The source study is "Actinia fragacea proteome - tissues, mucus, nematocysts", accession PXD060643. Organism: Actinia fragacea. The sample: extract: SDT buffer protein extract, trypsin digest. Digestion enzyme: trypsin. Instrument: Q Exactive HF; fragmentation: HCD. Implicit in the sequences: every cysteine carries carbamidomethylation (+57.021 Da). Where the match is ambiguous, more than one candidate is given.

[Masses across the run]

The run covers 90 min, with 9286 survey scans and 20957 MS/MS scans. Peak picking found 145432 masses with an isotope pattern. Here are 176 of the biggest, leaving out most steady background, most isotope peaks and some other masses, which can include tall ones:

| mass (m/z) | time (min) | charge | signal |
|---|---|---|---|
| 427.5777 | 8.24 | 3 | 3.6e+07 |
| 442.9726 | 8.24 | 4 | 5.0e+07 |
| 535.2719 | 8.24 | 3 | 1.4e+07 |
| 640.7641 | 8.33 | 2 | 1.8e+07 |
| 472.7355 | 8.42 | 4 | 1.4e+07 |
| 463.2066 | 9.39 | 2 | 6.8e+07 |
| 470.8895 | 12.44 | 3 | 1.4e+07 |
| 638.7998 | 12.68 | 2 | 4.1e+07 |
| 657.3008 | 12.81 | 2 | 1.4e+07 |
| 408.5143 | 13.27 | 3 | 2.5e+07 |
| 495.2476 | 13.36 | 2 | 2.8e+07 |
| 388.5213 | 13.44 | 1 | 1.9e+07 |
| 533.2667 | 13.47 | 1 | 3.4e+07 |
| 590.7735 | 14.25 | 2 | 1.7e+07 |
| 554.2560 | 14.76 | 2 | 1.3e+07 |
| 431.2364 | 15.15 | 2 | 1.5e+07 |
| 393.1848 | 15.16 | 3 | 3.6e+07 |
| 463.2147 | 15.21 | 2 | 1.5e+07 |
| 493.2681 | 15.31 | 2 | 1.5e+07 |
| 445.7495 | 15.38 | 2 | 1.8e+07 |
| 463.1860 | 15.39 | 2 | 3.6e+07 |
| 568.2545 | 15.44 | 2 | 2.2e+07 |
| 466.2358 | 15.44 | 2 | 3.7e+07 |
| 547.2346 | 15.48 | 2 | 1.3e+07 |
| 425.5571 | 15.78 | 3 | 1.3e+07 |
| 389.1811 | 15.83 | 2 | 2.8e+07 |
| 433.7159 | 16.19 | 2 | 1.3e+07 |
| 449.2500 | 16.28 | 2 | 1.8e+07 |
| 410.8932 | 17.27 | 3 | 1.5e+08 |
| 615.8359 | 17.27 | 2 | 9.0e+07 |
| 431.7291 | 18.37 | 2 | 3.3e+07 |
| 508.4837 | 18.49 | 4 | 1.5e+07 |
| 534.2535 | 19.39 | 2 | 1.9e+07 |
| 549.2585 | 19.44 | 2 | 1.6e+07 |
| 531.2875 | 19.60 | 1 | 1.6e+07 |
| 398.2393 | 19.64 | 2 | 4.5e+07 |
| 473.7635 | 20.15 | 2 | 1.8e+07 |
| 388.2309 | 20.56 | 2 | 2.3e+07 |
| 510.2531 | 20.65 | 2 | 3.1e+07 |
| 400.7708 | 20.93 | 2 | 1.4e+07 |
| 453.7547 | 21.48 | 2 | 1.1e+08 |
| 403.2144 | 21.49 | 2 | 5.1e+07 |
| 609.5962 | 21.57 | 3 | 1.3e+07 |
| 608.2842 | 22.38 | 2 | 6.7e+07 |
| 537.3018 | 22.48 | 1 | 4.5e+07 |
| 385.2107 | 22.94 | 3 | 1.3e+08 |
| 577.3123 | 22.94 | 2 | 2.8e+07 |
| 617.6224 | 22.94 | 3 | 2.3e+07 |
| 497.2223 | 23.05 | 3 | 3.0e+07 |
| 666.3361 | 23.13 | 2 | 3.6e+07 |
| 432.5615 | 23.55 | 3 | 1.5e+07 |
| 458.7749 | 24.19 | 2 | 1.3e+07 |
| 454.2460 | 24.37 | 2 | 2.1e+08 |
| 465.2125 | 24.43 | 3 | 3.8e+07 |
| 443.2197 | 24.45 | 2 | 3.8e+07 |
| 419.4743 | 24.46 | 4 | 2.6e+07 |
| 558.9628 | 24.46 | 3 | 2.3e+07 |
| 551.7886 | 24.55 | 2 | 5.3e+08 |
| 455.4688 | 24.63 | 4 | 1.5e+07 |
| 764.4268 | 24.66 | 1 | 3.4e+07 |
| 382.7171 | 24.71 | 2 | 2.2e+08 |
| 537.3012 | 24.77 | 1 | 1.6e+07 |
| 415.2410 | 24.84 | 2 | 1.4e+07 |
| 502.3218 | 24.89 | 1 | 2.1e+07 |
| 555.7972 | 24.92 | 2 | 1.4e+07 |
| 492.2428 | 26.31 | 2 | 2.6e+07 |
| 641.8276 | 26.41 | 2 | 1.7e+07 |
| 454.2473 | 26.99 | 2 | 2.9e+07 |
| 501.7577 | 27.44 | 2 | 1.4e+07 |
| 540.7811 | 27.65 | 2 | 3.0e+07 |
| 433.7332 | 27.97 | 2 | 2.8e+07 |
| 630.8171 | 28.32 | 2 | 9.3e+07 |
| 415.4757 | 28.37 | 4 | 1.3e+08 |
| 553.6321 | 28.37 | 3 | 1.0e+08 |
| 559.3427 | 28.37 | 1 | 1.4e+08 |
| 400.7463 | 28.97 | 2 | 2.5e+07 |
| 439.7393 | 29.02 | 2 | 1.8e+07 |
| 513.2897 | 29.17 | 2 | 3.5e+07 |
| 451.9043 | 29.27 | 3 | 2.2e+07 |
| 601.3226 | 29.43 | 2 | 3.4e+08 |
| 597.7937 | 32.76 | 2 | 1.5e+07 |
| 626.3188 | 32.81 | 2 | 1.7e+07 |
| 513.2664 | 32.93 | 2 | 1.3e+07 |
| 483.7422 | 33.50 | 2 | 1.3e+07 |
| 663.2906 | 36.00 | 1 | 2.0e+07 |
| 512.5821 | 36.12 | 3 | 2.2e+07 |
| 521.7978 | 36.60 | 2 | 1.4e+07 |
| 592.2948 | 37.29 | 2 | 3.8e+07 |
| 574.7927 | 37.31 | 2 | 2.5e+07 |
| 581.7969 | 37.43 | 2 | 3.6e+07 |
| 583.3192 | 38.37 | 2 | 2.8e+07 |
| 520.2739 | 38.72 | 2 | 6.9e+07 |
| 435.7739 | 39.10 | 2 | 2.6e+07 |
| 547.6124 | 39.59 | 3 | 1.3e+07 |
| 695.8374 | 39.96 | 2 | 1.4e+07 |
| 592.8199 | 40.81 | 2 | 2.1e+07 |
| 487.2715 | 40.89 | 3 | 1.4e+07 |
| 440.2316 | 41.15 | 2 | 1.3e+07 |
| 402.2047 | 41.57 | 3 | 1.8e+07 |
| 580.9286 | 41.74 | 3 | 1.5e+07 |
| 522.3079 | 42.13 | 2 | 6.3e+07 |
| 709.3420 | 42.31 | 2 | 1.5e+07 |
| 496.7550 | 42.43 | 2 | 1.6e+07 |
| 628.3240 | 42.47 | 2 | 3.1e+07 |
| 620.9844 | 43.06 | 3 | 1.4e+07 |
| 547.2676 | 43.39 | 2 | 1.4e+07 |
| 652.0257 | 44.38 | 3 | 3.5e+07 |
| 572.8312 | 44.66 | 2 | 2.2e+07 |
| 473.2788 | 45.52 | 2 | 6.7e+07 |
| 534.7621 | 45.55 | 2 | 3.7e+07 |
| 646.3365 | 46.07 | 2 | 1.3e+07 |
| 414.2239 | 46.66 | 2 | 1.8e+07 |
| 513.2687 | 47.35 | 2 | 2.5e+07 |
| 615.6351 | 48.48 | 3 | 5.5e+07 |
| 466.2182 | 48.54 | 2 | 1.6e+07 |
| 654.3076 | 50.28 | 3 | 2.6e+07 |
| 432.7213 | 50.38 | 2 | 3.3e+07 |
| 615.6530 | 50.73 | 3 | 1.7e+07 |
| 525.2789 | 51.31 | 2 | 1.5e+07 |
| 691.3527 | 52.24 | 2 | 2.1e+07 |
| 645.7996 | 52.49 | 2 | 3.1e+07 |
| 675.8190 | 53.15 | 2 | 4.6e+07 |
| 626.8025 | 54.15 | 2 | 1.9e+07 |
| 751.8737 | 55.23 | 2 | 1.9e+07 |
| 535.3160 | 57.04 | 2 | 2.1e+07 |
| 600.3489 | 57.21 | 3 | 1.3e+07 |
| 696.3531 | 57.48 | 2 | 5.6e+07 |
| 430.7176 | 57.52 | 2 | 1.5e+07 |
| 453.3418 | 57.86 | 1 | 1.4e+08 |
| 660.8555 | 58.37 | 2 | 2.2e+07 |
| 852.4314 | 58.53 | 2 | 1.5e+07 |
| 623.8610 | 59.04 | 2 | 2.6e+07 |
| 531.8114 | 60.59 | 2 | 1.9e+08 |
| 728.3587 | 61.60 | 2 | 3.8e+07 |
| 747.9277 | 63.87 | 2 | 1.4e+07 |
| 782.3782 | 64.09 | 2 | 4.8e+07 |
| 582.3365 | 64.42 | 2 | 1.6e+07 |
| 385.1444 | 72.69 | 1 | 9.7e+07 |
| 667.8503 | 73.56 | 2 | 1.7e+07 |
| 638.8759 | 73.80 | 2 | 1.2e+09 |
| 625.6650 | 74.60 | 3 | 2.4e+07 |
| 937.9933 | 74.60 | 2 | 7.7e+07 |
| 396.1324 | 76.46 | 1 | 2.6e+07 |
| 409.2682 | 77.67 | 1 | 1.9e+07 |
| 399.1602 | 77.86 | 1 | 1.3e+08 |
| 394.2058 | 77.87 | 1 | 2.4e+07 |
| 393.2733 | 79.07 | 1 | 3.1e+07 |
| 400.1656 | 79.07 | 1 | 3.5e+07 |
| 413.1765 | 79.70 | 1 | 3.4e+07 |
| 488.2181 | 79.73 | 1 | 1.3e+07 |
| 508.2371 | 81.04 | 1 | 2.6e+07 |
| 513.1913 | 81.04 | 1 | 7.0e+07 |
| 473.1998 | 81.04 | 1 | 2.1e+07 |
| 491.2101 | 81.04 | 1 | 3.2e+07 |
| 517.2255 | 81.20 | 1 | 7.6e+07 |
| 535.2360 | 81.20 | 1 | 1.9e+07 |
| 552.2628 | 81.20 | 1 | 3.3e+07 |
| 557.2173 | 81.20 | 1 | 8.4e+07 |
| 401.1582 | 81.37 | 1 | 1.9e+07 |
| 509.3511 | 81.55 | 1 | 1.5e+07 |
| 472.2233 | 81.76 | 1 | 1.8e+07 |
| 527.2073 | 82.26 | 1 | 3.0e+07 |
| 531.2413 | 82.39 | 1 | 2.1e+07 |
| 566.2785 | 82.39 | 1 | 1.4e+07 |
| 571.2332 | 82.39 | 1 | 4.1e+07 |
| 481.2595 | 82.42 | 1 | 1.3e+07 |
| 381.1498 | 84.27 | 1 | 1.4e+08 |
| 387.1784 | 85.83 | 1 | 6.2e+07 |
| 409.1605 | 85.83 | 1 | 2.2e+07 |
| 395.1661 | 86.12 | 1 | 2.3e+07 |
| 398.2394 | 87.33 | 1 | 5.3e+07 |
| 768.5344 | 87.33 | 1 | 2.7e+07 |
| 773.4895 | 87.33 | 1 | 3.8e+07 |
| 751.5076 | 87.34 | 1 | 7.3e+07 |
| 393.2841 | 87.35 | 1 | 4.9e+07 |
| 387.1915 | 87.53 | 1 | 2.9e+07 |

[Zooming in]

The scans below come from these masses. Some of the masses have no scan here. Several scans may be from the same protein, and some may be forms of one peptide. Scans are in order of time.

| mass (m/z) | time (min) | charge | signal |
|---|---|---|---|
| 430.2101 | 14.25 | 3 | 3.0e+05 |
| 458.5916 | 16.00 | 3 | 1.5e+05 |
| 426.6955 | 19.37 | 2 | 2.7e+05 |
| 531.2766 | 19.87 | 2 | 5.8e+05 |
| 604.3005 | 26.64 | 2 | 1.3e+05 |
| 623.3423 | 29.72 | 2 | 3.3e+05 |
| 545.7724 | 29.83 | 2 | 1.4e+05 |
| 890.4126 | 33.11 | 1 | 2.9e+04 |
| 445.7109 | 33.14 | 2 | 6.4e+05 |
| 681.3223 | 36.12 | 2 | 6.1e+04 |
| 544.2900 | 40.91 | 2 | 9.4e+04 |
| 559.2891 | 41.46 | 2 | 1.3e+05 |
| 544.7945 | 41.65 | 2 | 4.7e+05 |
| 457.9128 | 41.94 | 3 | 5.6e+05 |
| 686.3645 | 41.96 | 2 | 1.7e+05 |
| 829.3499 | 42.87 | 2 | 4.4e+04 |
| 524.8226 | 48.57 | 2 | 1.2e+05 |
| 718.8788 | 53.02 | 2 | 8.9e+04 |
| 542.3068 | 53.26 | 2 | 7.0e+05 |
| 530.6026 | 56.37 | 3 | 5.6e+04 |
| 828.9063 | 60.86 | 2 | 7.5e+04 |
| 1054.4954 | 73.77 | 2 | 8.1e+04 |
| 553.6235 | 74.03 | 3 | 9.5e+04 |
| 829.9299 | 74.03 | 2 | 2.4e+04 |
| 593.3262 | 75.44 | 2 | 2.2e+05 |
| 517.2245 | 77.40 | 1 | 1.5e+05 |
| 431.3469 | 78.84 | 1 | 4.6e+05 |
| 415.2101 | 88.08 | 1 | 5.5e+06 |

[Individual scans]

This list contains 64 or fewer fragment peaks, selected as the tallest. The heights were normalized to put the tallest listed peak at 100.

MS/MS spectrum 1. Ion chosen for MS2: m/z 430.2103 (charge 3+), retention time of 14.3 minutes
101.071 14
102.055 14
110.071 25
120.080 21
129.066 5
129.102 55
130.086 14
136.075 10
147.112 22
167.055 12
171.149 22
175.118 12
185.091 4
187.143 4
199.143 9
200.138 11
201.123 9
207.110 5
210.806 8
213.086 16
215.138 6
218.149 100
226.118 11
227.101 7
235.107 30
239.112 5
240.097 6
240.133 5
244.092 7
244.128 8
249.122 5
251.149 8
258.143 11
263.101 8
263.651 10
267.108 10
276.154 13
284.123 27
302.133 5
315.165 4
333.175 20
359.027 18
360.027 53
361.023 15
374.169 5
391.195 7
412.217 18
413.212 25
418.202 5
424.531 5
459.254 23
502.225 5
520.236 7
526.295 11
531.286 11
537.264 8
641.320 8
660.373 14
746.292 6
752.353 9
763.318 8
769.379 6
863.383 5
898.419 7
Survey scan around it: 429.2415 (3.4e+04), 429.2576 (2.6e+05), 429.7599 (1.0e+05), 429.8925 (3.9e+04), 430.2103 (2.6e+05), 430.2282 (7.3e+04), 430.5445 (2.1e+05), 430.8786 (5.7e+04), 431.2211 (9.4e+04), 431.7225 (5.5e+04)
Suggested sequence: KDFEQDLHEK
Confidence: confident, 99%
Protein: Major antigen-like (LOC116302483, A0A6P8IMP2, Actinia tenebrosa)
Peaks accounted for: Q immonium = 101.071 | E immonium = 102.055 | H immonium = 110.071 | F immonium = 120.080 | y1-H2O = 129.102 | y1-NH3 = 130.086 | y1 = 147.112 | y3^2+ = 207.110 | b2-H2O = 226.118 | b2-NH3 = 227.101 | b2 = 244.128 | y2-H2O = 258.143 | y4^2+ = 263.651 | y2 = 276.154 | b3-NH3 = 374.169 | b3 = 391.195 | y3 = 413.212 | prec-NH3^3+ = 424.531 | b4-H2O = 502.225 | b4 = 520.236 | y4 = 526.295 | y5 = 641.320 | b6-NH3 = 746.292 | y6-NH3 = 752.353 | b6 = 763.318 | y6 = 769.379 | y7 = 898.419

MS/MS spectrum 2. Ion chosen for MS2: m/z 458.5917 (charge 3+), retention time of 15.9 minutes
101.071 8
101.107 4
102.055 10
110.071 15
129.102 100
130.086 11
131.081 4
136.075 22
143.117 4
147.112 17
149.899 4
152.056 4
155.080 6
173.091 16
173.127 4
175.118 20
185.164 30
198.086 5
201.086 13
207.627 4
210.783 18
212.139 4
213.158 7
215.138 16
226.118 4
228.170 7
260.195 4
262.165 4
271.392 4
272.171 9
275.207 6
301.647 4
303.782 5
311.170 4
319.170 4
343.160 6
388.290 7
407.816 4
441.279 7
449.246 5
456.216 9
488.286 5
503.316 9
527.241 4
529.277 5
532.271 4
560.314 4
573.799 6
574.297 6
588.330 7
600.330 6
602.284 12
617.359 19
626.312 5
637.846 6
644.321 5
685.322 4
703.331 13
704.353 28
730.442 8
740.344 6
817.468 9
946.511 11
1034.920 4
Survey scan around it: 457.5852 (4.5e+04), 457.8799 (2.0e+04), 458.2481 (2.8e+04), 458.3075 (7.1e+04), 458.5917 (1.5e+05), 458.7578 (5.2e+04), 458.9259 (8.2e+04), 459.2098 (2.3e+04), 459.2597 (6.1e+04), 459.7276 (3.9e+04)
Suggested sequence: VKAEESLNDLKK
Confidence: confident, 99%
Protein: Major antigen-like (LOC116302483, A0A6P8IMP2, Actinia tenebrosa)
Peaks accounted for: K immonium = 101.107 | E immonium = 102.055 | y1-H2O = 129.102 | y1-NH3 = 130.086 | y1 = 147.112 | b2 = 228.170 | y2 = 275.207 | internal LND = 343.160 | y3 = 388.290 | y4 = 503.316 | y9-H2O^2+ = 529.277 | y10^2+ = 573.799 | y10^2+ isotope = 574.297 | y5-NH3 = 600.330 | y5 = 617.359 | b6-H2O = 626.312 | y11^2+ = 637.846 | b6 = 644.321 | y6 = 730.442 | y7 = 817.468 | y8 = 946.511

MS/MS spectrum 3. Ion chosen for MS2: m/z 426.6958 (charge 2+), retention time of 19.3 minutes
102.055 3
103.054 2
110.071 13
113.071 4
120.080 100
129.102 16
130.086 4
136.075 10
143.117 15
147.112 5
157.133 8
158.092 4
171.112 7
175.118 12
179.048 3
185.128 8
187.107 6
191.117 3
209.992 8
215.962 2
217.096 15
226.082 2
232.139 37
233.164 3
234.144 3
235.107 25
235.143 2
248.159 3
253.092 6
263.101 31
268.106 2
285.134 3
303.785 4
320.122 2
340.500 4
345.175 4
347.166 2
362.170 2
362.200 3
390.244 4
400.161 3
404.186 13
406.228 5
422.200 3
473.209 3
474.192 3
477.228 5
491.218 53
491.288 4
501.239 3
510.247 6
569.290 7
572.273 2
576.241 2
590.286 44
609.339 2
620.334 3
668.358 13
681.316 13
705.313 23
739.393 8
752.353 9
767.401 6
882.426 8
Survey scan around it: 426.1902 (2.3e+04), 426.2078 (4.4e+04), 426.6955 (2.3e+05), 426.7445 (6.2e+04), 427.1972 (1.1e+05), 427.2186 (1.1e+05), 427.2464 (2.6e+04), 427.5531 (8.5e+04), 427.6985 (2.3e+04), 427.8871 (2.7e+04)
Suggested sequence: FDVSGDGR
Confidence: confident, 99%
Protein: receptor protein-tyrosine kinase (LOC116287949, A0A6P8H4Q2, Actinia tenebrosa)
Peaks accounted for: F immonium = 120.080 | y1-NH3 = 158.092 | y1 = 175.118 | internal VS = 187.107 | y2 = 232.139 | a2 = 235.107 | b2 = 263.101 | y3 = 347.166 | b3 = 362.170 | y4 = 404.186 | y5-H2O = 473.209 | y5-NH3 = 474.192 | y5 = 491.218 | y6-H2O = 572.273 | y6 = 590.286 | y7 = 705.313

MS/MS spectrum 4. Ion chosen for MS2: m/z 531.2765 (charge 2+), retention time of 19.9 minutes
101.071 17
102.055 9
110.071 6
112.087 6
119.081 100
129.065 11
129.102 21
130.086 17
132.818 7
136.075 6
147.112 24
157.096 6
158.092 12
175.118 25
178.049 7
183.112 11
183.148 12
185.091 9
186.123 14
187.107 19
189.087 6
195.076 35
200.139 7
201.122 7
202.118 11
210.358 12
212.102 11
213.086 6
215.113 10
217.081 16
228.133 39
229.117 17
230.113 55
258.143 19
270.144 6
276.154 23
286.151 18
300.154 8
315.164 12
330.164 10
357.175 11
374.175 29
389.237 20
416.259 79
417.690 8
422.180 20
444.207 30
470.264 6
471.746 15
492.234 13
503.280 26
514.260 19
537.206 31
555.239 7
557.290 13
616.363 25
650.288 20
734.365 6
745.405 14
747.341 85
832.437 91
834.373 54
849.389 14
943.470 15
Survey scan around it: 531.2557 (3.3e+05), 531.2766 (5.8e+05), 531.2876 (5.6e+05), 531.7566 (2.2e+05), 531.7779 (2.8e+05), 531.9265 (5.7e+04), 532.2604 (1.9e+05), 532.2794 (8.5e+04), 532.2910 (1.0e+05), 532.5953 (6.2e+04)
Suggested sequence: TQSELNIEK
Confidence: confident, 99%
Protein: Myosin-10-like (LOC116307794, A0A6P8J216, Actinia tenebrosa)
Peaks accounted for: Q immonium = 101.071 | E immonium = 102.055 | y1-H2O = 129.102 | y1-NH3 = 130.086 | y1 = 147.112 | a2 = 202.118 | b2-H2O = 212.102 | b2-NH3 = 213.086 | b2 = 230.113 | y2-H2O = 258.143 | y2 = 276.154 | internal SEL = 330.164 | internal ELN = 357.175 | y3 = 389.237 | internal SELN = 444.207 | y8-H2O^2+ = 471.746 | y4 = 503.280 | y5 = 616.363 | y6 = 745.405 | y7 = 832.437 | y8-NH3 = 943.470

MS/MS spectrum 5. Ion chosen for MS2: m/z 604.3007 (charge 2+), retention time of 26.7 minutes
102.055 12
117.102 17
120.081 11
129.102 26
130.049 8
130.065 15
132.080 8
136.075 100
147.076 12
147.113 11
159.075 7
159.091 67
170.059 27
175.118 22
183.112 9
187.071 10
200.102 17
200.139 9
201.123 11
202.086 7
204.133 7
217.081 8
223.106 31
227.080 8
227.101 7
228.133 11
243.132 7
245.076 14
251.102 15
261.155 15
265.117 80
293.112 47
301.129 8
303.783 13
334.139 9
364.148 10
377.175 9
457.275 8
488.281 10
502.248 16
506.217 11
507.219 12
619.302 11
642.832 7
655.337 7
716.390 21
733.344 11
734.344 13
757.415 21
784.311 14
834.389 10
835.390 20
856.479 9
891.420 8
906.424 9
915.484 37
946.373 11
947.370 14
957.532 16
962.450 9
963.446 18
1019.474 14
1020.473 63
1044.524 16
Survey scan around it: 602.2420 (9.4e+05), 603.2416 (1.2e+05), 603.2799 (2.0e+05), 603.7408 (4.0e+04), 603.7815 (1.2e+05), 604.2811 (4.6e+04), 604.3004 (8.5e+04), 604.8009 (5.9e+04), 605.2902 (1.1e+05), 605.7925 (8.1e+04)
Suggested sequence: YEAQIDNLNK
Confidence: confident, 99%
Protein: Major antigen-like (LOC116302483, A0A6P8IMP2, Actinia tenebrosa)
Peaks accounted for: E immonium = 102.055 | y1-H2O = 129.102 | Y immonium = 136.075 | y1 = 147.113 | y2 = 261.155 | a2 = 265.117 | b2 = 293.112 | b3 = 364.148 | y4 = 488.281 | y6 = 716.390 | y8 = 915.484 | y9 = 1044.524

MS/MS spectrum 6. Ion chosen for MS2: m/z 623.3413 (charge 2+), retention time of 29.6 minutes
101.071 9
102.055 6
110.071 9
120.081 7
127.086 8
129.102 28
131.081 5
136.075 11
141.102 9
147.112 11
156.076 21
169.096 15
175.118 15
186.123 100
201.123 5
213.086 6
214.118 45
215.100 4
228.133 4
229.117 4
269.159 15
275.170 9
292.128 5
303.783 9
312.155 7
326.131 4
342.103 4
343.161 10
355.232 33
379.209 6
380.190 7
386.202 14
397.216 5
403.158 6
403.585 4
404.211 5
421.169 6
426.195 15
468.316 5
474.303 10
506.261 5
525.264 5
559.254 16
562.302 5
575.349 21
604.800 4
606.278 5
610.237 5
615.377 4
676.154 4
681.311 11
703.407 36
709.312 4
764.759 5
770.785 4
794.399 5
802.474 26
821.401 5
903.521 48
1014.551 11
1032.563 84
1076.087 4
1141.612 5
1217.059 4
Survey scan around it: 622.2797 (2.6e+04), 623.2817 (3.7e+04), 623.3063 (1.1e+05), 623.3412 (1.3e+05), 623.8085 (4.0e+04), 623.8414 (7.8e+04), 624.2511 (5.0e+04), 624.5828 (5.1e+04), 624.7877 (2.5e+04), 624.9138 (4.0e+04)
Suggested sequence: NVETVQTSIVR
Confidence: confident, 99%
Protein: Ankyrin repeat domain-containing protein 36B-like (LOC116300812, A0A6P8IFX8, Actinia tenebrosa)
Peaks accounted for: Q immonium = 101.071 | E immonium = 102.055 | y1 = 175.118 | a2 = 186.123 | internal TV = 201.123 | b2 = 214.118 | internal VQ = 228.133 | internal VE = 229.117 | b3-NH3 = 326.131 | b3 = 343.161 | b4-H2O = 426.195 | y4 = 474.303 | b5-H2O = 525.264 | y5 = 575.349 | y6 = 703.407 | y7 = 802.474 | y8 = 903.521 | y9-H2O = 1014.551 | y9 = 1032.563

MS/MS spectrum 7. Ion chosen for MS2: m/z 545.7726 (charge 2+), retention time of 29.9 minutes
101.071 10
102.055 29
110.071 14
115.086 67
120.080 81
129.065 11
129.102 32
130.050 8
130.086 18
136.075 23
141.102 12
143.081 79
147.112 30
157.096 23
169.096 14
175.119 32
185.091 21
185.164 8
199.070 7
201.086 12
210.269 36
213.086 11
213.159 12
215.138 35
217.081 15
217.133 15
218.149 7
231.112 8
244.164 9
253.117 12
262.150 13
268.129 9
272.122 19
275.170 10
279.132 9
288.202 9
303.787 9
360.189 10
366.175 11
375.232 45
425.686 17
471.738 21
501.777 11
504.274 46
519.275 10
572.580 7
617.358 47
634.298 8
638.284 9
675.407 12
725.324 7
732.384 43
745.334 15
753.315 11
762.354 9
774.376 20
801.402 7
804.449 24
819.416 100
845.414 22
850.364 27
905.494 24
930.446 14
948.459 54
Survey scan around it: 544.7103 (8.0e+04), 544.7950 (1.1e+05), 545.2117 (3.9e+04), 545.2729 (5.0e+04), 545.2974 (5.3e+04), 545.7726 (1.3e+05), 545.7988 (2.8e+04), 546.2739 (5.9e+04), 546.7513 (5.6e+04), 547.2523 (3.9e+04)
Suggested sequence: AAESDLESLR
Confidence: confident, 99%
Protein: Major antigen-like (LOC116302483, A0A6P8IMP2, Actinia tenebrosa)
Peaks accounted for: E immonium = 102.055 | a2 = 115.086 | b2 = 143.081 | y1 = 175.119 | internal ES-H2O = 199.070 | internal AE = 201.086 | internal ES = 217.081 | b3 = 272.122 | y2 = 288.202 | y3 = 375.232 | y4 = 504.274 | y5 = 617.358 | y6 = 732.384 | y7-H2O = 801.402 | y7 = 819.416 | y8-H2O = 930.446 | y8 = 948.459

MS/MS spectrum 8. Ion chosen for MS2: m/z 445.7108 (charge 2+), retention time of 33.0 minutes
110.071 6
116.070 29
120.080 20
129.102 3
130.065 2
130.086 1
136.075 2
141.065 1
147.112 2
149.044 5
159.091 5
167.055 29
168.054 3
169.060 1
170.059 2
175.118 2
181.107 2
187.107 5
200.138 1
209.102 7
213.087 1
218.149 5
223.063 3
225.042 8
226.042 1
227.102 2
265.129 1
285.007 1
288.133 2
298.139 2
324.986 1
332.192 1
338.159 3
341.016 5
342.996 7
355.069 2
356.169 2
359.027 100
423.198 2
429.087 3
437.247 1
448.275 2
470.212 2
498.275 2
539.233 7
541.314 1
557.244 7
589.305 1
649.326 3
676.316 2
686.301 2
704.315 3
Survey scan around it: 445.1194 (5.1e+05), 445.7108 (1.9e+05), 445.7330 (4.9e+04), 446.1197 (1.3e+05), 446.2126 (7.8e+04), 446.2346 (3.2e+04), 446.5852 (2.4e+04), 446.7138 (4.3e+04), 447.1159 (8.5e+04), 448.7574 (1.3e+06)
Suggested sequence: HAFNSFAP
Confidence: confident, 99%
Protein: Skeletal aspartic acid-rich protein 2-like isoform X1 (LOC116300756, A0A6P8IFK8, Actinia tenebrosa)
Peaks accounted for: H immonium = 110.071 | y1 = 116.070 | F immonium = 120.080 | a2 = 181.107 | y2 = 187.107 | b2 = 209.102 | b3-H2O = 338.159 | b3 = 356.169 | b4 = 470.212 | b5-H2O = 539.233 | b5 = 557.244 | a6 = 676.316 | b6-H2O = 686.301 | b6 = 704.315

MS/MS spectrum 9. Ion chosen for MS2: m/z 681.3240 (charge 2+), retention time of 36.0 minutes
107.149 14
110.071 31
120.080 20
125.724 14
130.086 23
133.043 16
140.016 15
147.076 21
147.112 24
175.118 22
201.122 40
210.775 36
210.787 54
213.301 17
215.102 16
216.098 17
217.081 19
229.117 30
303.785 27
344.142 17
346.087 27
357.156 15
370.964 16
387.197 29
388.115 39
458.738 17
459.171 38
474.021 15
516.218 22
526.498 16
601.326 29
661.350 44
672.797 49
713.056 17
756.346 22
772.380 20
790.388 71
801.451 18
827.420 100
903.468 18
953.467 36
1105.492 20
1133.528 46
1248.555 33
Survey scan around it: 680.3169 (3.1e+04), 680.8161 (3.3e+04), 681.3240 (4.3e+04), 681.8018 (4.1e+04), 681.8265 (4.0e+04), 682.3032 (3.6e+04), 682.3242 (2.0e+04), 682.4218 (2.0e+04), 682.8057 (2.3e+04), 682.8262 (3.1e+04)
Suggested sequence: IDDDIEGLNTEK
Confidence: confident, 99%
Protein: Ankyrin repeat domain-containing protein 36B-like (LOC116300812, A0A6P8IFX8, Actinia tenebrosa)
Peaks accounted for: y1-NH3 = 130.086 | y1 = 147.112 | a2 = 201.122 | b2 = 229.117 | b3 = 344.142 | internal DDD = 346.087 | b4 = 459.171 | y6 = 661.350 | y7-H2O = 772.380 | y7 = 790.388 | y8 = 903.468 | y10 = 1133.528 | y11 = 1248.555

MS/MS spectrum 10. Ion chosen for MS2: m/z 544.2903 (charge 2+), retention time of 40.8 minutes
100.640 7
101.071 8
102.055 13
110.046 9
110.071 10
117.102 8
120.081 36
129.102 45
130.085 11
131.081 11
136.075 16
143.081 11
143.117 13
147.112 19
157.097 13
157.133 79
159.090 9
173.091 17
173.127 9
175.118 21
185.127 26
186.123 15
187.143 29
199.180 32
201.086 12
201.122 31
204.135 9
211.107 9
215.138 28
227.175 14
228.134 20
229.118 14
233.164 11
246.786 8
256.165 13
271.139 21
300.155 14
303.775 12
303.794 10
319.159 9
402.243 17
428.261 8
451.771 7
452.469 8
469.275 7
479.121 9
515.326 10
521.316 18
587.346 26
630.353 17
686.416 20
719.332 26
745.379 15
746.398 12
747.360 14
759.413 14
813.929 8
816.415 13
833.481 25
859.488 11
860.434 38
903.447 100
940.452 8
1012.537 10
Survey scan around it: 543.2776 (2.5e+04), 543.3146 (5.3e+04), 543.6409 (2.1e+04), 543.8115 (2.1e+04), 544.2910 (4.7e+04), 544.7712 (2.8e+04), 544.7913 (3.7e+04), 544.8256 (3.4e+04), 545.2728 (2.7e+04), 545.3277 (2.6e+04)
Suggested sequence: AISADDILNR
Confidence: confident, 99%
Protein: SLIT-ROBO Rho GTPase-activating protein 1-like (LOC116297767, A0A6P8IB07, Actinia tenebrosa)
Peaks accounted for: a2 = 157.133 | y1 = 175.118 | b2 = 185.127 | y3 = 402.243 | y4 = 515.326 | y5 = 630.353 | y6 = 745.379 | y7 = 816.415 | y8 = 903.447

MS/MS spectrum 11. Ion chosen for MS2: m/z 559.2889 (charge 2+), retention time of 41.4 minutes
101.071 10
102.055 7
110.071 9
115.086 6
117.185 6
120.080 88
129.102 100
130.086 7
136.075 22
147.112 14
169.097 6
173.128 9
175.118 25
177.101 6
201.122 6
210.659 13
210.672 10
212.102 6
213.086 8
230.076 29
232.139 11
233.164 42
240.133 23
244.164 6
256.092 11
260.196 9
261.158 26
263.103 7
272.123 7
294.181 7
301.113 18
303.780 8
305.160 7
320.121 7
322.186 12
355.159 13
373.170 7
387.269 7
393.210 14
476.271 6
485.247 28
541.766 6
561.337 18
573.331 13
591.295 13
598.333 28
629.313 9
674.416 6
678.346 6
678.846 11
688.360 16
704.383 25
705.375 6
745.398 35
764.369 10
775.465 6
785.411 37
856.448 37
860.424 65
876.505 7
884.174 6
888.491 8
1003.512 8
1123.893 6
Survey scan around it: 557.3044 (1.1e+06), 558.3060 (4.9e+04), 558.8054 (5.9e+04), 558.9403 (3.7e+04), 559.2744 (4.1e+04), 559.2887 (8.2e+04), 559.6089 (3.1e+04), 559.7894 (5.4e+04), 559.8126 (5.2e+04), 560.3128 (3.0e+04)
Suggested sequence: DNALLDSEIK
Confidence: fairly confident, 90%
Protein: Major antigen-like (LOC116302483, A0A6P8IMP2, Actinia tenebrosa)
Peaks accounted for: E immonium = 102.055 | y1-H2O = 129.102 | y1-NH3 = 130.086 | y1 = 147.112 | b2 = 230.076 | y2 = 260.196 | b3 = 301.113 | y4 = 476.271 | y5 = 591.295 | y6 = 704.383

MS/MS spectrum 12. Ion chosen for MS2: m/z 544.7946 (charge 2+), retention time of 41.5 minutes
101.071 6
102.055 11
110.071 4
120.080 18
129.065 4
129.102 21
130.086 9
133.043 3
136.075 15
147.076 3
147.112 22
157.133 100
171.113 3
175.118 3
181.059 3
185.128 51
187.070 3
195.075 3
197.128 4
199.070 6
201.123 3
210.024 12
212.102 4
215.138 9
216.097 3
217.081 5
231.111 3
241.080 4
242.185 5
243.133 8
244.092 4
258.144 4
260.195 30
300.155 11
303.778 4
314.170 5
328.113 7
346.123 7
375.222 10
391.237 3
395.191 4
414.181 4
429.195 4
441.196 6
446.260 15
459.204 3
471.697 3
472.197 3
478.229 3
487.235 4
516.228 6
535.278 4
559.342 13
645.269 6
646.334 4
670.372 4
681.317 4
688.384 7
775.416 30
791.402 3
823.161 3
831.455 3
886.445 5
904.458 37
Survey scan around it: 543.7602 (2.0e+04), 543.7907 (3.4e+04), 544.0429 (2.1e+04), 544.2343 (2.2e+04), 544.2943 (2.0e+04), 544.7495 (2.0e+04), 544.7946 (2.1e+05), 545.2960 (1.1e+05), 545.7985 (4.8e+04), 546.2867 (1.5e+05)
Suggested sequence: ALESEIADLK
Confidence: confident, 99%
Protein: Major antigen-like (LOC116302483, A0A6P8IMP2, Actinia tenebrosa)
Peaks accounted for: E immonium = 102.055 | y1-H2O = 129.102 | y1-NH3 = 130.086 | y1 = 147.112 | a2 = 157.133 | b2 = 185.128 | internal AD = 187.070 | internal ES-H2O = 199.070 | internal LE-CO = 215.138 | internal ES = 217.081 | y2-H2O = 242.185 | internal LE = 243.133 | y2 = 260.195 | internal IAD = 300.155 | b3 = 314.170 | internal ESE-H2O = 328.113 | internal ESE = 346.123 | y3 = 375.222 | internal EIAD = 429.195 | y4 = 446.260 | internal LESE = 459.204 | y5 = 559.342 | y6-H2O = 670.372 | y6 = 688.384 | y7 = 775.416 | y8-H2O = 886.445 | y8 = 904.458

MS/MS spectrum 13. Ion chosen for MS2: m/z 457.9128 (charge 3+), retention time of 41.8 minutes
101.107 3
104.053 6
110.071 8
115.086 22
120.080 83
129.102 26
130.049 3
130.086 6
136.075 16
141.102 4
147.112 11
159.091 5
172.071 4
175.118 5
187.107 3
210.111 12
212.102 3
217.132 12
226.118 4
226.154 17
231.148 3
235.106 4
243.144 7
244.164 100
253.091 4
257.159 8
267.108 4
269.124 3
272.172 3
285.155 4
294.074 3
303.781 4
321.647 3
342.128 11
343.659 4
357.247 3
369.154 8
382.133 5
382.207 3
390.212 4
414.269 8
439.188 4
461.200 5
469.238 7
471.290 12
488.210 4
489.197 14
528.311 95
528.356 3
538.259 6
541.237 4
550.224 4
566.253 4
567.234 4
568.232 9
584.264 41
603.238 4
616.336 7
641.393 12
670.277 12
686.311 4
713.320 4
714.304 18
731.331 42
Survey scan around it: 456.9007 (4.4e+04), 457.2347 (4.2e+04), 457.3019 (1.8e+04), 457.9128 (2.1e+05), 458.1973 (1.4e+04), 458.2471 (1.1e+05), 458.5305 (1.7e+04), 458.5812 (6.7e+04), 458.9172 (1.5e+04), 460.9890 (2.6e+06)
Suggested sequence: KNPEDFLGGGLPK
Confidence: confident, 99%
Protein: Epsin-2-like (LOC116299297, A0A6P8ICZ3, Actinia tenebrosa)
Peaks accounted for: a1 = 101.107 | F immonium = 120.080 | y1-H2O = 129.102 | y1-NH3 = 130.086 | y1 = 147.112 | internal GGG = 172.071 | internal NP = 212.102 | b2-NH3 = 226.118 | y2-H2O = 226.154 | b2 = 243.144 | y2 = 244.164 | internal LGGG = 285.155 | internal PED = 342.128 | y3 = 357.247 | y4 = 414.269 | b4 = 469.238 | y5 = 471.290 | internal PEDF = 489.197 | y6 = 528.311 | b5-H2O = 566.253 | b5-NH3 = 567.234 | b5 = 584.264 | y7 = 641.393 | b6-H2O = 713.320 | b6-NH3 = 714.304 | b6 = 731.331

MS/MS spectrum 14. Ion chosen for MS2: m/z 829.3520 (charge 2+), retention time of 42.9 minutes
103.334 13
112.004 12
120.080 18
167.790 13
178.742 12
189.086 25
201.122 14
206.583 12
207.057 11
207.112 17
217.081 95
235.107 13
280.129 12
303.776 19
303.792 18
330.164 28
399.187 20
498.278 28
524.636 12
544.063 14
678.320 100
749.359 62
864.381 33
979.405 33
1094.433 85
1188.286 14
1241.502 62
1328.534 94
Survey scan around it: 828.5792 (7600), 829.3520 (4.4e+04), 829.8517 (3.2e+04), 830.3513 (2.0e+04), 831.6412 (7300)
Suggested sequence: SEISFDDDAPMSSTR
Confidence: confident, 99%
Protein: Major antigen-like (LOC116302483, A0A6P8IMP2, Actinia tenebrosa)
Peaks accounted for: F immonium = 120.080 | a2 = 189.086 | internal IS = 201.122 | internal SF-CO = 207.112 | b2 = 217.081 | internal SF = 235.107 | b3 = 330.164 | b4-H2O = 399.187 | y6 = 678.320 | y7 = 749.359 | y8 = 864.381 | y9 = 979.405 | y10 = 1094.433 | y11 = 1241.502 | y12 = 1328.534

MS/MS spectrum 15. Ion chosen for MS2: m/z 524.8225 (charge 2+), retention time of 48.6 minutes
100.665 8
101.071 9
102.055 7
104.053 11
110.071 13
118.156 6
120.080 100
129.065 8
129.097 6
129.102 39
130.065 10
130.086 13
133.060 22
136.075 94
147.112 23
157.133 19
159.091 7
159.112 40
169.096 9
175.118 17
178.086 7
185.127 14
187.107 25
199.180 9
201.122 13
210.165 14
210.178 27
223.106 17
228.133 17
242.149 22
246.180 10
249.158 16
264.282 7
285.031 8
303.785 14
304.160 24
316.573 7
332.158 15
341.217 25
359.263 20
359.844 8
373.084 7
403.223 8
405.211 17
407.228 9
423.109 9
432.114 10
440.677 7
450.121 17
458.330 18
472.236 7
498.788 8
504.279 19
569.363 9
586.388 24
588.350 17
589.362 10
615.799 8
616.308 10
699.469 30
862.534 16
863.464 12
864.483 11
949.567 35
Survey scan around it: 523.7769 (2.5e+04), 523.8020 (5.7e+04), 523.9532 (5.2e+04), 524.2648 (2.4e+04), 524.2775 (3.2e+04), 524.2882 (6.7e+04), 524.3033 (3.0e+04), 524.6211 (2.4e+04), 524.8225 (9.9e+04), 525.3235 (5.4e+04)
Suggested sequence: VSYIQVIVK
Confidence: confident, 99%
Protein: protein-tyrosine-phosphatase (LOC116287967, A0A6P8H512, Actinia tenebrosa)
Peaks accounted for: Q immonium = 101.071 | y1-H2O = 129.102 | y1-NH3 = 130.086 | Y immonium = 136.075 | y1 = 147.112 | a2 = 159.112 | b2-H2O = 169.096 | b2 = 187.107 | y2 = 246.180 | b3-H2O = 332.158 | internal IQV = 341.217 | y3 = 359.263 | internal YIQ = 405.211 | y4 = 458.330 | internal YIQV = 504.279 | y5-NH3 = 569.363 | y5 = 586.388 | y6 = 699.469 | y7 = 862.534 | y8 = 949.567

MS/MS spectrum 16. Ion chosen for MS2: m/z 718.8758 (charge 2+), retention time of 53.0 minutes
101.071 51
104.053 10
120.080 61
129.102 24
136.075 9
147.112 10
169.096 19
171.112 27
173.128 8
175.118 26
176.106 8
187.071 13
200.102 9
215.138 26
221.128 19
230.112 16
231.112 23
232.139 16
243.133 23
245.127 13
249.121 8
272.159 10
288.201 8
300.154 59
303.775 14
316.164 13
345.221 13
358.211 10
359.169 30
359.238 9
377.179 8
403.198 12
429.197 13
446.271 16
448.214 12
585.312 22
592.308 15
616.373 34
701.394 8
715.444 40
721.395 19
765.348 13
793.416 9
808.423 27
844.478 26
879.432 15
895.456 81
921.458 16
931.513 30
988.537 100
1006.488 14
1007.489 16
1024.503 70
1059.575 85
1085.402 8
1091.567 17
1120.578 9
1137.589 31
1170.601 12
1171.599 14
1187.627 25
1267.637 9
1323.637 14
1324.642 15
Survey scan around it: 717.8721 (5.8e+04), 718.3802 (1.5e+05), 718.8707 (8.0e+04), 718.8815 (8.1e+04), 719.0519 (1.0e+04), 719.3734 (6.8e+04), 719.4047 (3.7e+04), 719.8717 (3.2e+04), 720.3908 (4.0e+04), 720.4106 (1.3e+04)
Suggested sequence: IGELESSFQSALR
Confidence: fairly confident, 90%
Protein: Major antigen-like (LOC116302483, A0A6P8IMP2, Actinia tenebrosa)
Peaks accounted for: Q immonium = 101.071 | F immonium = 120.080 | b2 = 171.112 | y1 = 175.118 | a3 = 272.159 | y2 = 288.201 | b3 = 300.154 | y3 = 359.238 | internal GELE = 429.197 | y4 = 446.271 | y6 = 721.395 | y7 = 808.423 | y8 = 895.456 | y9-H2O = 1006.488 | y9-H2O isotope = 1007.489 | y9 = 1024.503 | y10 = 1137.589 | y12 = 1323.637 | y12 isotope = 1324.642

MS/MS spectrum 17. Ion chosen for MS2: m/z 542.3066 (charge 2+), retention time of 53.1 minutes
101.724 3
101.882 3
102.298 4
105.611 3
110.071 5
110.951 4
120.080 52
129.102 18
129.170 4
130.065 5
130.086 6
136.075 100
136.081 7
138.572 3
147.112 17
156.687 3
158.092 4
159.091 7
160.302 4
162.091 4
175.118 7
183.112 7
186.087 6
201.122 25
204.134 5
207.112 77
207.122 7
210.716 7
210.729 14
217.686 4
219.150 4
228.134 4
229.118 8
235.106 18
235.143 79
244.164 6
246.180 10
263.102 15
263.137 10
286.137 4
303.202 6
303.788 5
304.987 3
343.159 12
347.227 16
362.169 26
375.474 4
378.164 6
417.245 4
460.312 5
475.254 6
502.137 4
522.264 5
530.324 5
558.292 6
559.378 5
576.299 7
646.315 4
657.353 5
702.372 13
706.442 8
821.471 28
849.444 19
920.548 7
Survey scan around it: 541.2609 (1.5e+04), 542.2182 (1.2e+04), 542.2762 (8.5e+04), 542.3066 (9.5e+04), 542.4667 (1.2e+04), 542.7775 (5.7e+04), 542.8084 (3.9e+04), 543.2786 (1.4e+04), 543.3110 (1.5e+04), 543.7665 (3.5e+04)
Suggested sequence: YVDFVITVK
Confidence: confident, 99%
Protein: Skeletal aspartic acid-rich protein 2-like isoform X1 (LOC116300756, A0A6P8IFK8, Actinia tenebrosa)
Peaks accounted for: F immonium = 120.080 | y1-H2O = 129.102 | y1-NH3 = 130.086 | Y immonium = 136.075 | y1 = 147.112 | internal TV-H2O = 183.112 | internal TV = 201.122 | internal DF-CO = 235.106 | a2 = 235.143 | y2 = 246.180 | internal DF = 263.102 | b2 = 263.137 | y3 = 347.227 | internal VDF = 362.169 | b3 = 378.164 | y4 = 460.312 | internal DFVI = 475.254 | y5 = 559.378 | y6 = 706.442 | y7 = 821.471 | y8 = 920.548

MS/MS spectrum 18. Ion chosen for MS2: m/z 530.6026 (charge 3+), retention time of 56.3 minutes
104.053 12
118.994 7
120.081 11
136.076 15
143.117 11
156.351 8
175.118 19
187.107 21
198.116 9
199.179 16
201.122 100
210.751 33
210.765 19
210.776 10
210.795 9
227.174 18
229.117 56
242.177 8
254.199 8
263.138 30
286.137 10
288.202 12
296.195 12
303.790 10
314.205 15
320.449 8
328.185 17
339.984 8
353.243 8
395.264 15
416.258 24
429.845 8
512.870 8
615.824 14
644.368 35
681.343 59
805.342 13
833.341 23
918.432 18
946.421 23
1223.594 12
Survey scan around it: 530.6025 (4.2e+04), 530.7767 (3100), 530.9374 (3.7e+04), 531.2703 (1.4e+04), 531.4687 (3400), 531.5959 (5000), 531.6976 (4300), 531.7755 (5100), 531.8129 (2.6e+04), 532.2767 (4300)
Suggested sequence: DLMDRDSIIDQLR
Confidence: confident, 99%
Protein: Major antigen-like (LOC116302483, A0A6P8IMP2, Actinia tenebrosa)
Peaks accounted for: M immonium = 104.053 | y1 = 175.118 | internal II-CO = 199.179 | a2 = 201.122 | internal II = 227.174 | b2 = 229.117 | y2 = 288.202 | internal SII-H2O = 296.195 | internal SII = 314.205 | y3 = 416.258 | y10^2+ = 615.824 | y5 = 644.368 | y11^2+ = 681.343 | a7 = 805.342 | b7 = 833.341 | a8 = 918.432 | b8 = 946.421

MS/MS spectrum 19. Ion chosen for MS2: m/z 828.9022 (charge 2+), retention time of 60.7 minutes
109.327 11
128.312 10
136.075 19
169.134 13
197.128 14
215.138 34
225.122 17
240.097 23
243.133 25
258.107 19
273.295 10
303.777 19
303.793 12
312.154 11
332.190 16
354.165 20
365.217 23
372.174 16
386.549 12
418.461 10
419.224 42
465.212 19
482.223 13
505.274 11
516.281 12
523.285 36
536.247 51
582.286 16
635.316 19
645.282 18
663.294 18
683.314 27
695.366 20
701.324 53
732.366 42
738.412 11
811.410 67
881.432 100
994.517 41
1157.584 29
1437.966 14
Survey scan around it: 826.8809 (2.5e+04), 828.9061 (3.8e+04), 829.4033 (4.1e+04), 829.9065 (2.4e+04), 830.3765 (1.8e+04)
Suggested sequence: ELEQYIGELYSQGK
Confidence: fairly confident, 90%
Protein: Uncharacterized protein LOC116290231 (LOC116290231, A0A6P8HK77, Actinia tenebrosa)
Peaks accounted for: Y immonium = 136.075 | a2 = 215.138 | b2-H2O = 225.122 | internal EQ-H2O = 240.097 | b2 = 243.133 | internal EQ = 258.107 | y3 = 332.190 | b3-H2O = 354.165 | b3 = 372.174 | y4 = 419.224 | b4-H2O = 482.223 | y5 = 582.286 | b5-H2O = 645.282 | b5 = 663.294 | y6 = 695.366 | y8 = 881.432 | y9 = 994.517 | y10 = 1157.584

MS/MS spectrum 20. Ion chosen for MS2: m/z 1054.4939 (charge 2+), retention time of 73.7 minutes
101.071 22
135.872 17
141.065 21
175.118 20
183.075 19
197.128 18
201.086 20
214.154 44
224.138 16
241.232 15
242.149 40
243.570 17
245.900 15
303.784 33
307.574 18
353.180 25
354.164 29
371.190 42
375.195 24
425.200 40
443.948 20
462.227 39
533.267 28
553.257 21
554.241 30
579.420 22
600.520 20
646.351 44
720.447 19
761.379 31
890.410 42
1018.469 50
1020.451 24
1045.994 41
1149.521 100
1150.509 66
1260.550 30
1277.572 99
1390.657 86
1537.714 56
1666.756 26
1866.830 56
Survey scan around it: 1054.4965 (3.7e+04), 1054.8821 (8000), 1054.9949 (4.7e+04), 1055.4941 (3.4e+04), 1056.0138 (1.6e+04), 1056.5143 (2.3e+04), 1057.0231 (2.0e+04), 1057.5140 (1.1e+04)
Suggested sequence: QLEAEFLQMQEDLASAER
Confidence: fairly confident, 90%
Protein: Myosin-10-like (LOC116307794, A0A6P8J216, Actinia tenebrosa)
Peaks accounted for: a1 = 101.071 | y1 = 175.118 | internal EA-H2O = 183.075 | internal EA = 201.086 | a2 = 214.154 | b2-H2O = 224.138 | b2 = 242.149 | b3-H2O = 353.180 | b3-NH3 = 354.164 | b3 = 371.190 | y3 = 375.195 | b4-NH3 = 425.200 | y4 = 462.227 | y5 = 533.267 | b5-H2O = 553.257 | b5-NH3 = 554.241 | y6 = 646.351 | y7 = 761.379 | y8 = 890.410 | y9 = 1018.469 | prec-NH3^2+ = 1045.994 | y10 = 1149.521 | y11-NH3 = 1260.550 | y11 = 1277.572 | y12 = 1390.657 | y13 = 1537.714 | y14 = 1666.756 | y16 = 1866.830

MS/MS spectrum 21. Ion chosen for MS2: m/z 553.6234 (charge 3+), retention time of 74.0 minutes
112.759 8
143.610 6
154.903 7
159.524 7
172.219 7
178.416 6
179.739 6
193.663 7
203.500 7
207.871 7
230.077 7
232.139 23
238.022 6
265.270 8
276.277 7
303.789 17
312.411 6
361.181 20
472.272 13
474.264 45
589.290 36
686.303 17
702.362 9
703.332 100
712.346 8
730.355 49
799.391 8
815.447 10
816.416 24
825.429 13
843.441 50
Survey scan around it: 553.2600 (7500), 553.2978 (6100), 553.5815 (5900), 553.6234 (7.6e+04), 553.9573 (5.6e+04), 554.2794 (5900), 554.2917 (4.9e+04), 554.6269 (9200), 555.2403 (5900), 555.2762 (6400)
Suggested sequence: KTELEELLNDLEGR
Confidence: confident, 99%
Protein: Myosin-10-like (LOC116307794, A0A6P8J216, Actinia tenebrosa)
Peaks accounted for: internal ND = 230.077 | y2 = 232.139 | y3 = 361.181 | b4 = 472.272 | y4 = 474.264 | y5 = 589.290 | y6-NH3 = 686.303 | a6 = 702.362 | y6 = 703.332 | b6-H2O = 712.346 | b6 = 730.355 | y7-NH3 = 799.391 | a7 = 815.447 | y7 = 816.416 | b7-H2O = 825.429 | b7 = 843.441

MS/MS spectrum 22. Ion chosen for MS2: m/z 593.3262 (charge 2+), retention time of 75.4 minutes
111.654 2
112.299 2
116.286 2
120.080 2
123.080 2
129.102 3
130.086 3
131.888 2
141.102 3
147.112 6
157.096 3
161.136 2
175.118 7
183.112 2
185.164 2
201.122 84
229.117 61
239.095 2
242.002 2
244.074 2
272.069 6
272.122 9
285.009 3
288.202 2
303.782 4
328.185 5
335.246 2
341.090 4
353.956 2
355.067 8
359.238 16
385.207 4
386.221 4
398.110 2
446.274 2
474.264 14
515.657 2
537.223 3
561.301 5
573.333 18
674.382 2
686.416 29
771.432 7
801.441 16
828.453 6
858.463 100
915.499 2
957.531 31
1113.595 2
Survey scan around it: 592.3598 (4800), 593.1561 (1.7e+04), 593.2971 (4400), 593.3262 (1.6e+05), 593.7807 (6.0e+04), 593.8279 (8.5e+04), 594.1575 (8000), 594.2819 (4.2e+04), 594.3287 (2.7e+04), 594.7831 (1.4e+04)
Suggested sequence: DLVGDLVDAIR
Confidence: confident, 99%
Protein: alpha-L-fucosidase (LOC116295976, A0A6P8I4V7, Actinia tenebrosa)
Peaks accounted for: internal VG-CO = 129.102 | internal VG = 157.096 | y1 = 175.118 | a2 = 201.122 | b2 = 229.117 | internal VGD = 272.122 | y2 = 288.202 | b3 = 328.185 | y3 = 359.238 | b4 = 385.207 | y4 = 474.264 | y5 = 573.333 | y6 = 686.416 | y7 = 801.441 | y8 = 858.463 | y9 = 957.531

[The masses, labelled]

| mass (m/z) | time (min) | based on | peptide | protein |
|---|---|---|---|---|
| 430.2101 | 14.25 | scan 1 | KDFEQDLHEK | Major antigen-like (A0A6P8IMP2) |
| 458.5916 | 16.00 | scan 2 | VKAEESLNDLKK | Major antigen-like (A0A6P8IMP2) |
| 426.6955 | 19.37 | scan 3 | FDVSGDGR | receptor protein-tyrosine kinase (A0A6P8H4Q2) |
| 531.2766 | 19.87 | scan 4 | TQSELNIEK | Myosin-10-like (A0A6P8J216) |
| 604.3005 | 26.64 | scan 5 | YEAQIDNLNK | Major antigen-like (A0A6P8IMP2) |
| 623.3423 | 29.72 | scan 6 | NVETVQTSIVR | Ankyrin repeat domain-containing protein 36B-like (A0A6P8IFX8) |
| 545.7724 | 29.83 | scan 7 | AAESDLESLR | Major antigen-like (A0A6P8IMP2) |
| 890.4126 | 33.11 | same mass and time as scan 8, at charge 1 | HAFNSFAP | Skeletal aspartic acid-rich protein 2-like isoform X1 (A0A6P8IFK8) |
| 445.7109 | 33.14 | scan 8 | HAFNSFAP | Skeletal aspartic acid-rich protein 2-like isoform X1 (A0A6P8IFK8) |
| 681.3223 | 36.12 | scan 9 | IDDDIEGLNTEK | Ankyrin repeat domain-containing protein 36B-like (A0A6P8IFX8) |
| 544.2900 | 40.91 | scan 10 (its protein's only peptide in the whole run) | AISADDILNR | SLIT-ROBO Rho GTPase-activating protein 1-like (A0A6P8IB07) (rests on one peptide) |
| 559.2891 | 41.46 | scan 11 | DNALLDSEIK | Major antigen-like (A0A6P8IMP2) |
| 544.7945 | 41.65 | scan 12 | ALESEIADLK | Major antigen-like (A0A6P8IMP2) |
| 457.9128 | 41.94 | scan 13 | KNPEDFLGGGLPK | Epsin-2-like (A0A6P8ICZ3) |
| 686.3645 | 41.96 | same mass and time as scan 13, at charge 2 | KNPEDFLGGGLPK | Epsin-2-like (A0A6P8ICZ3) |
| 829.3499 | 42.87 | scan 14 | SEISFDDDAPMSSTR | Major antigen-like (A0A6P8IMP2) |
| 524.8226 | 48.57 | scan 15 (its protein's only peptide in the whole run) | VSYIQVIVK | protein-tyrosine-phosphatase (A0A6P8H512) (rests on one peptide) |
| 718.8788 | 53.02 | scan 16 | IGELESSFQSALR | Major antigen-like (A0A6P8IMP2) |
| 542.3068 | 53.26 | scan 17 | YVDFVITVK | Skeletal aspartic acid-rich protein 2-like isoform X1 (A0A6P8IFK8) |
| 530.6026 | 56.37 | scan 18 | DLMDRDSIIDQLR | Major antigen-like (A0A6P8IMP2) |
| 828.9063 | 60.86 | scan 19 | ELEQYIGELYSQGK | Uncharacterized protein LOC116290231 (A0A6P8HK77) |
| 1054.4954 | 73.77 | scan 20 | QLEAEFLQMQEDLASAER | Myosin-10-like (A0A6P8J216) |
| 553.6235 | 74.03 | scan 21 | KTELEELLNDLEGR | Myosin-10-like (A0A6P8J216) |
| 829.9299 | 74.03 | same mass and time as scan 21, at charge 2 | KTELEELLNDLEGR | Myosin-10-like (A0A6P8J216) |
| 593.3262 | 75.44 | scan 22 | DLVGDLVDAIR | alpha-L-fucosidase (A0A6P8I4V7) |
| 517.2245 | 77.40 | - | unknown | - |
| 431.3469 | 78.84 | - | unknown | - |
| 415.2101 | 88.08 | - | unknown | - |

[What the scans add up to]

- Scans 1, 2, 5, 7, 11, 12, 14, 16 and 18: 9 peptides of Major antigen-like (LOC116302483, A0A6P8IMP2, Actinia tenebrosa). These scans cover residues 252-261, 879-888, 1022-1031, 1528-1537, 1868-1880, 2064-2076, 2439-2448, 2453-2464 and 2966-2980 of its 3012 residues.
- Scans 4, 20 and 21: 3 peptides of Myosin-10-like (LOC116307794, A0A6P8J216, Actinia tenebrosa). These scans cover residues 905-918, 1672-1689 and 1738-1746 of its 1961 residues.
- Scans 6 and 9: 2 peptides of Ankyrin repeat domain-containing protein 36B-like (LOC116300812, A0A6P8IFX8, Actinia tenebrosa). These scans cover residues 362-372 and 566-577 of its 925 residues.
- Scans 8 and 17: 2 peptides of Skeletal aspartic acid-rich protein 2-like isoform X1 (LOC116300756, A0A6P8IFK8, Actinia tenebrosa). These scans cover residues 88-95 and 186-194 of its 322 residues.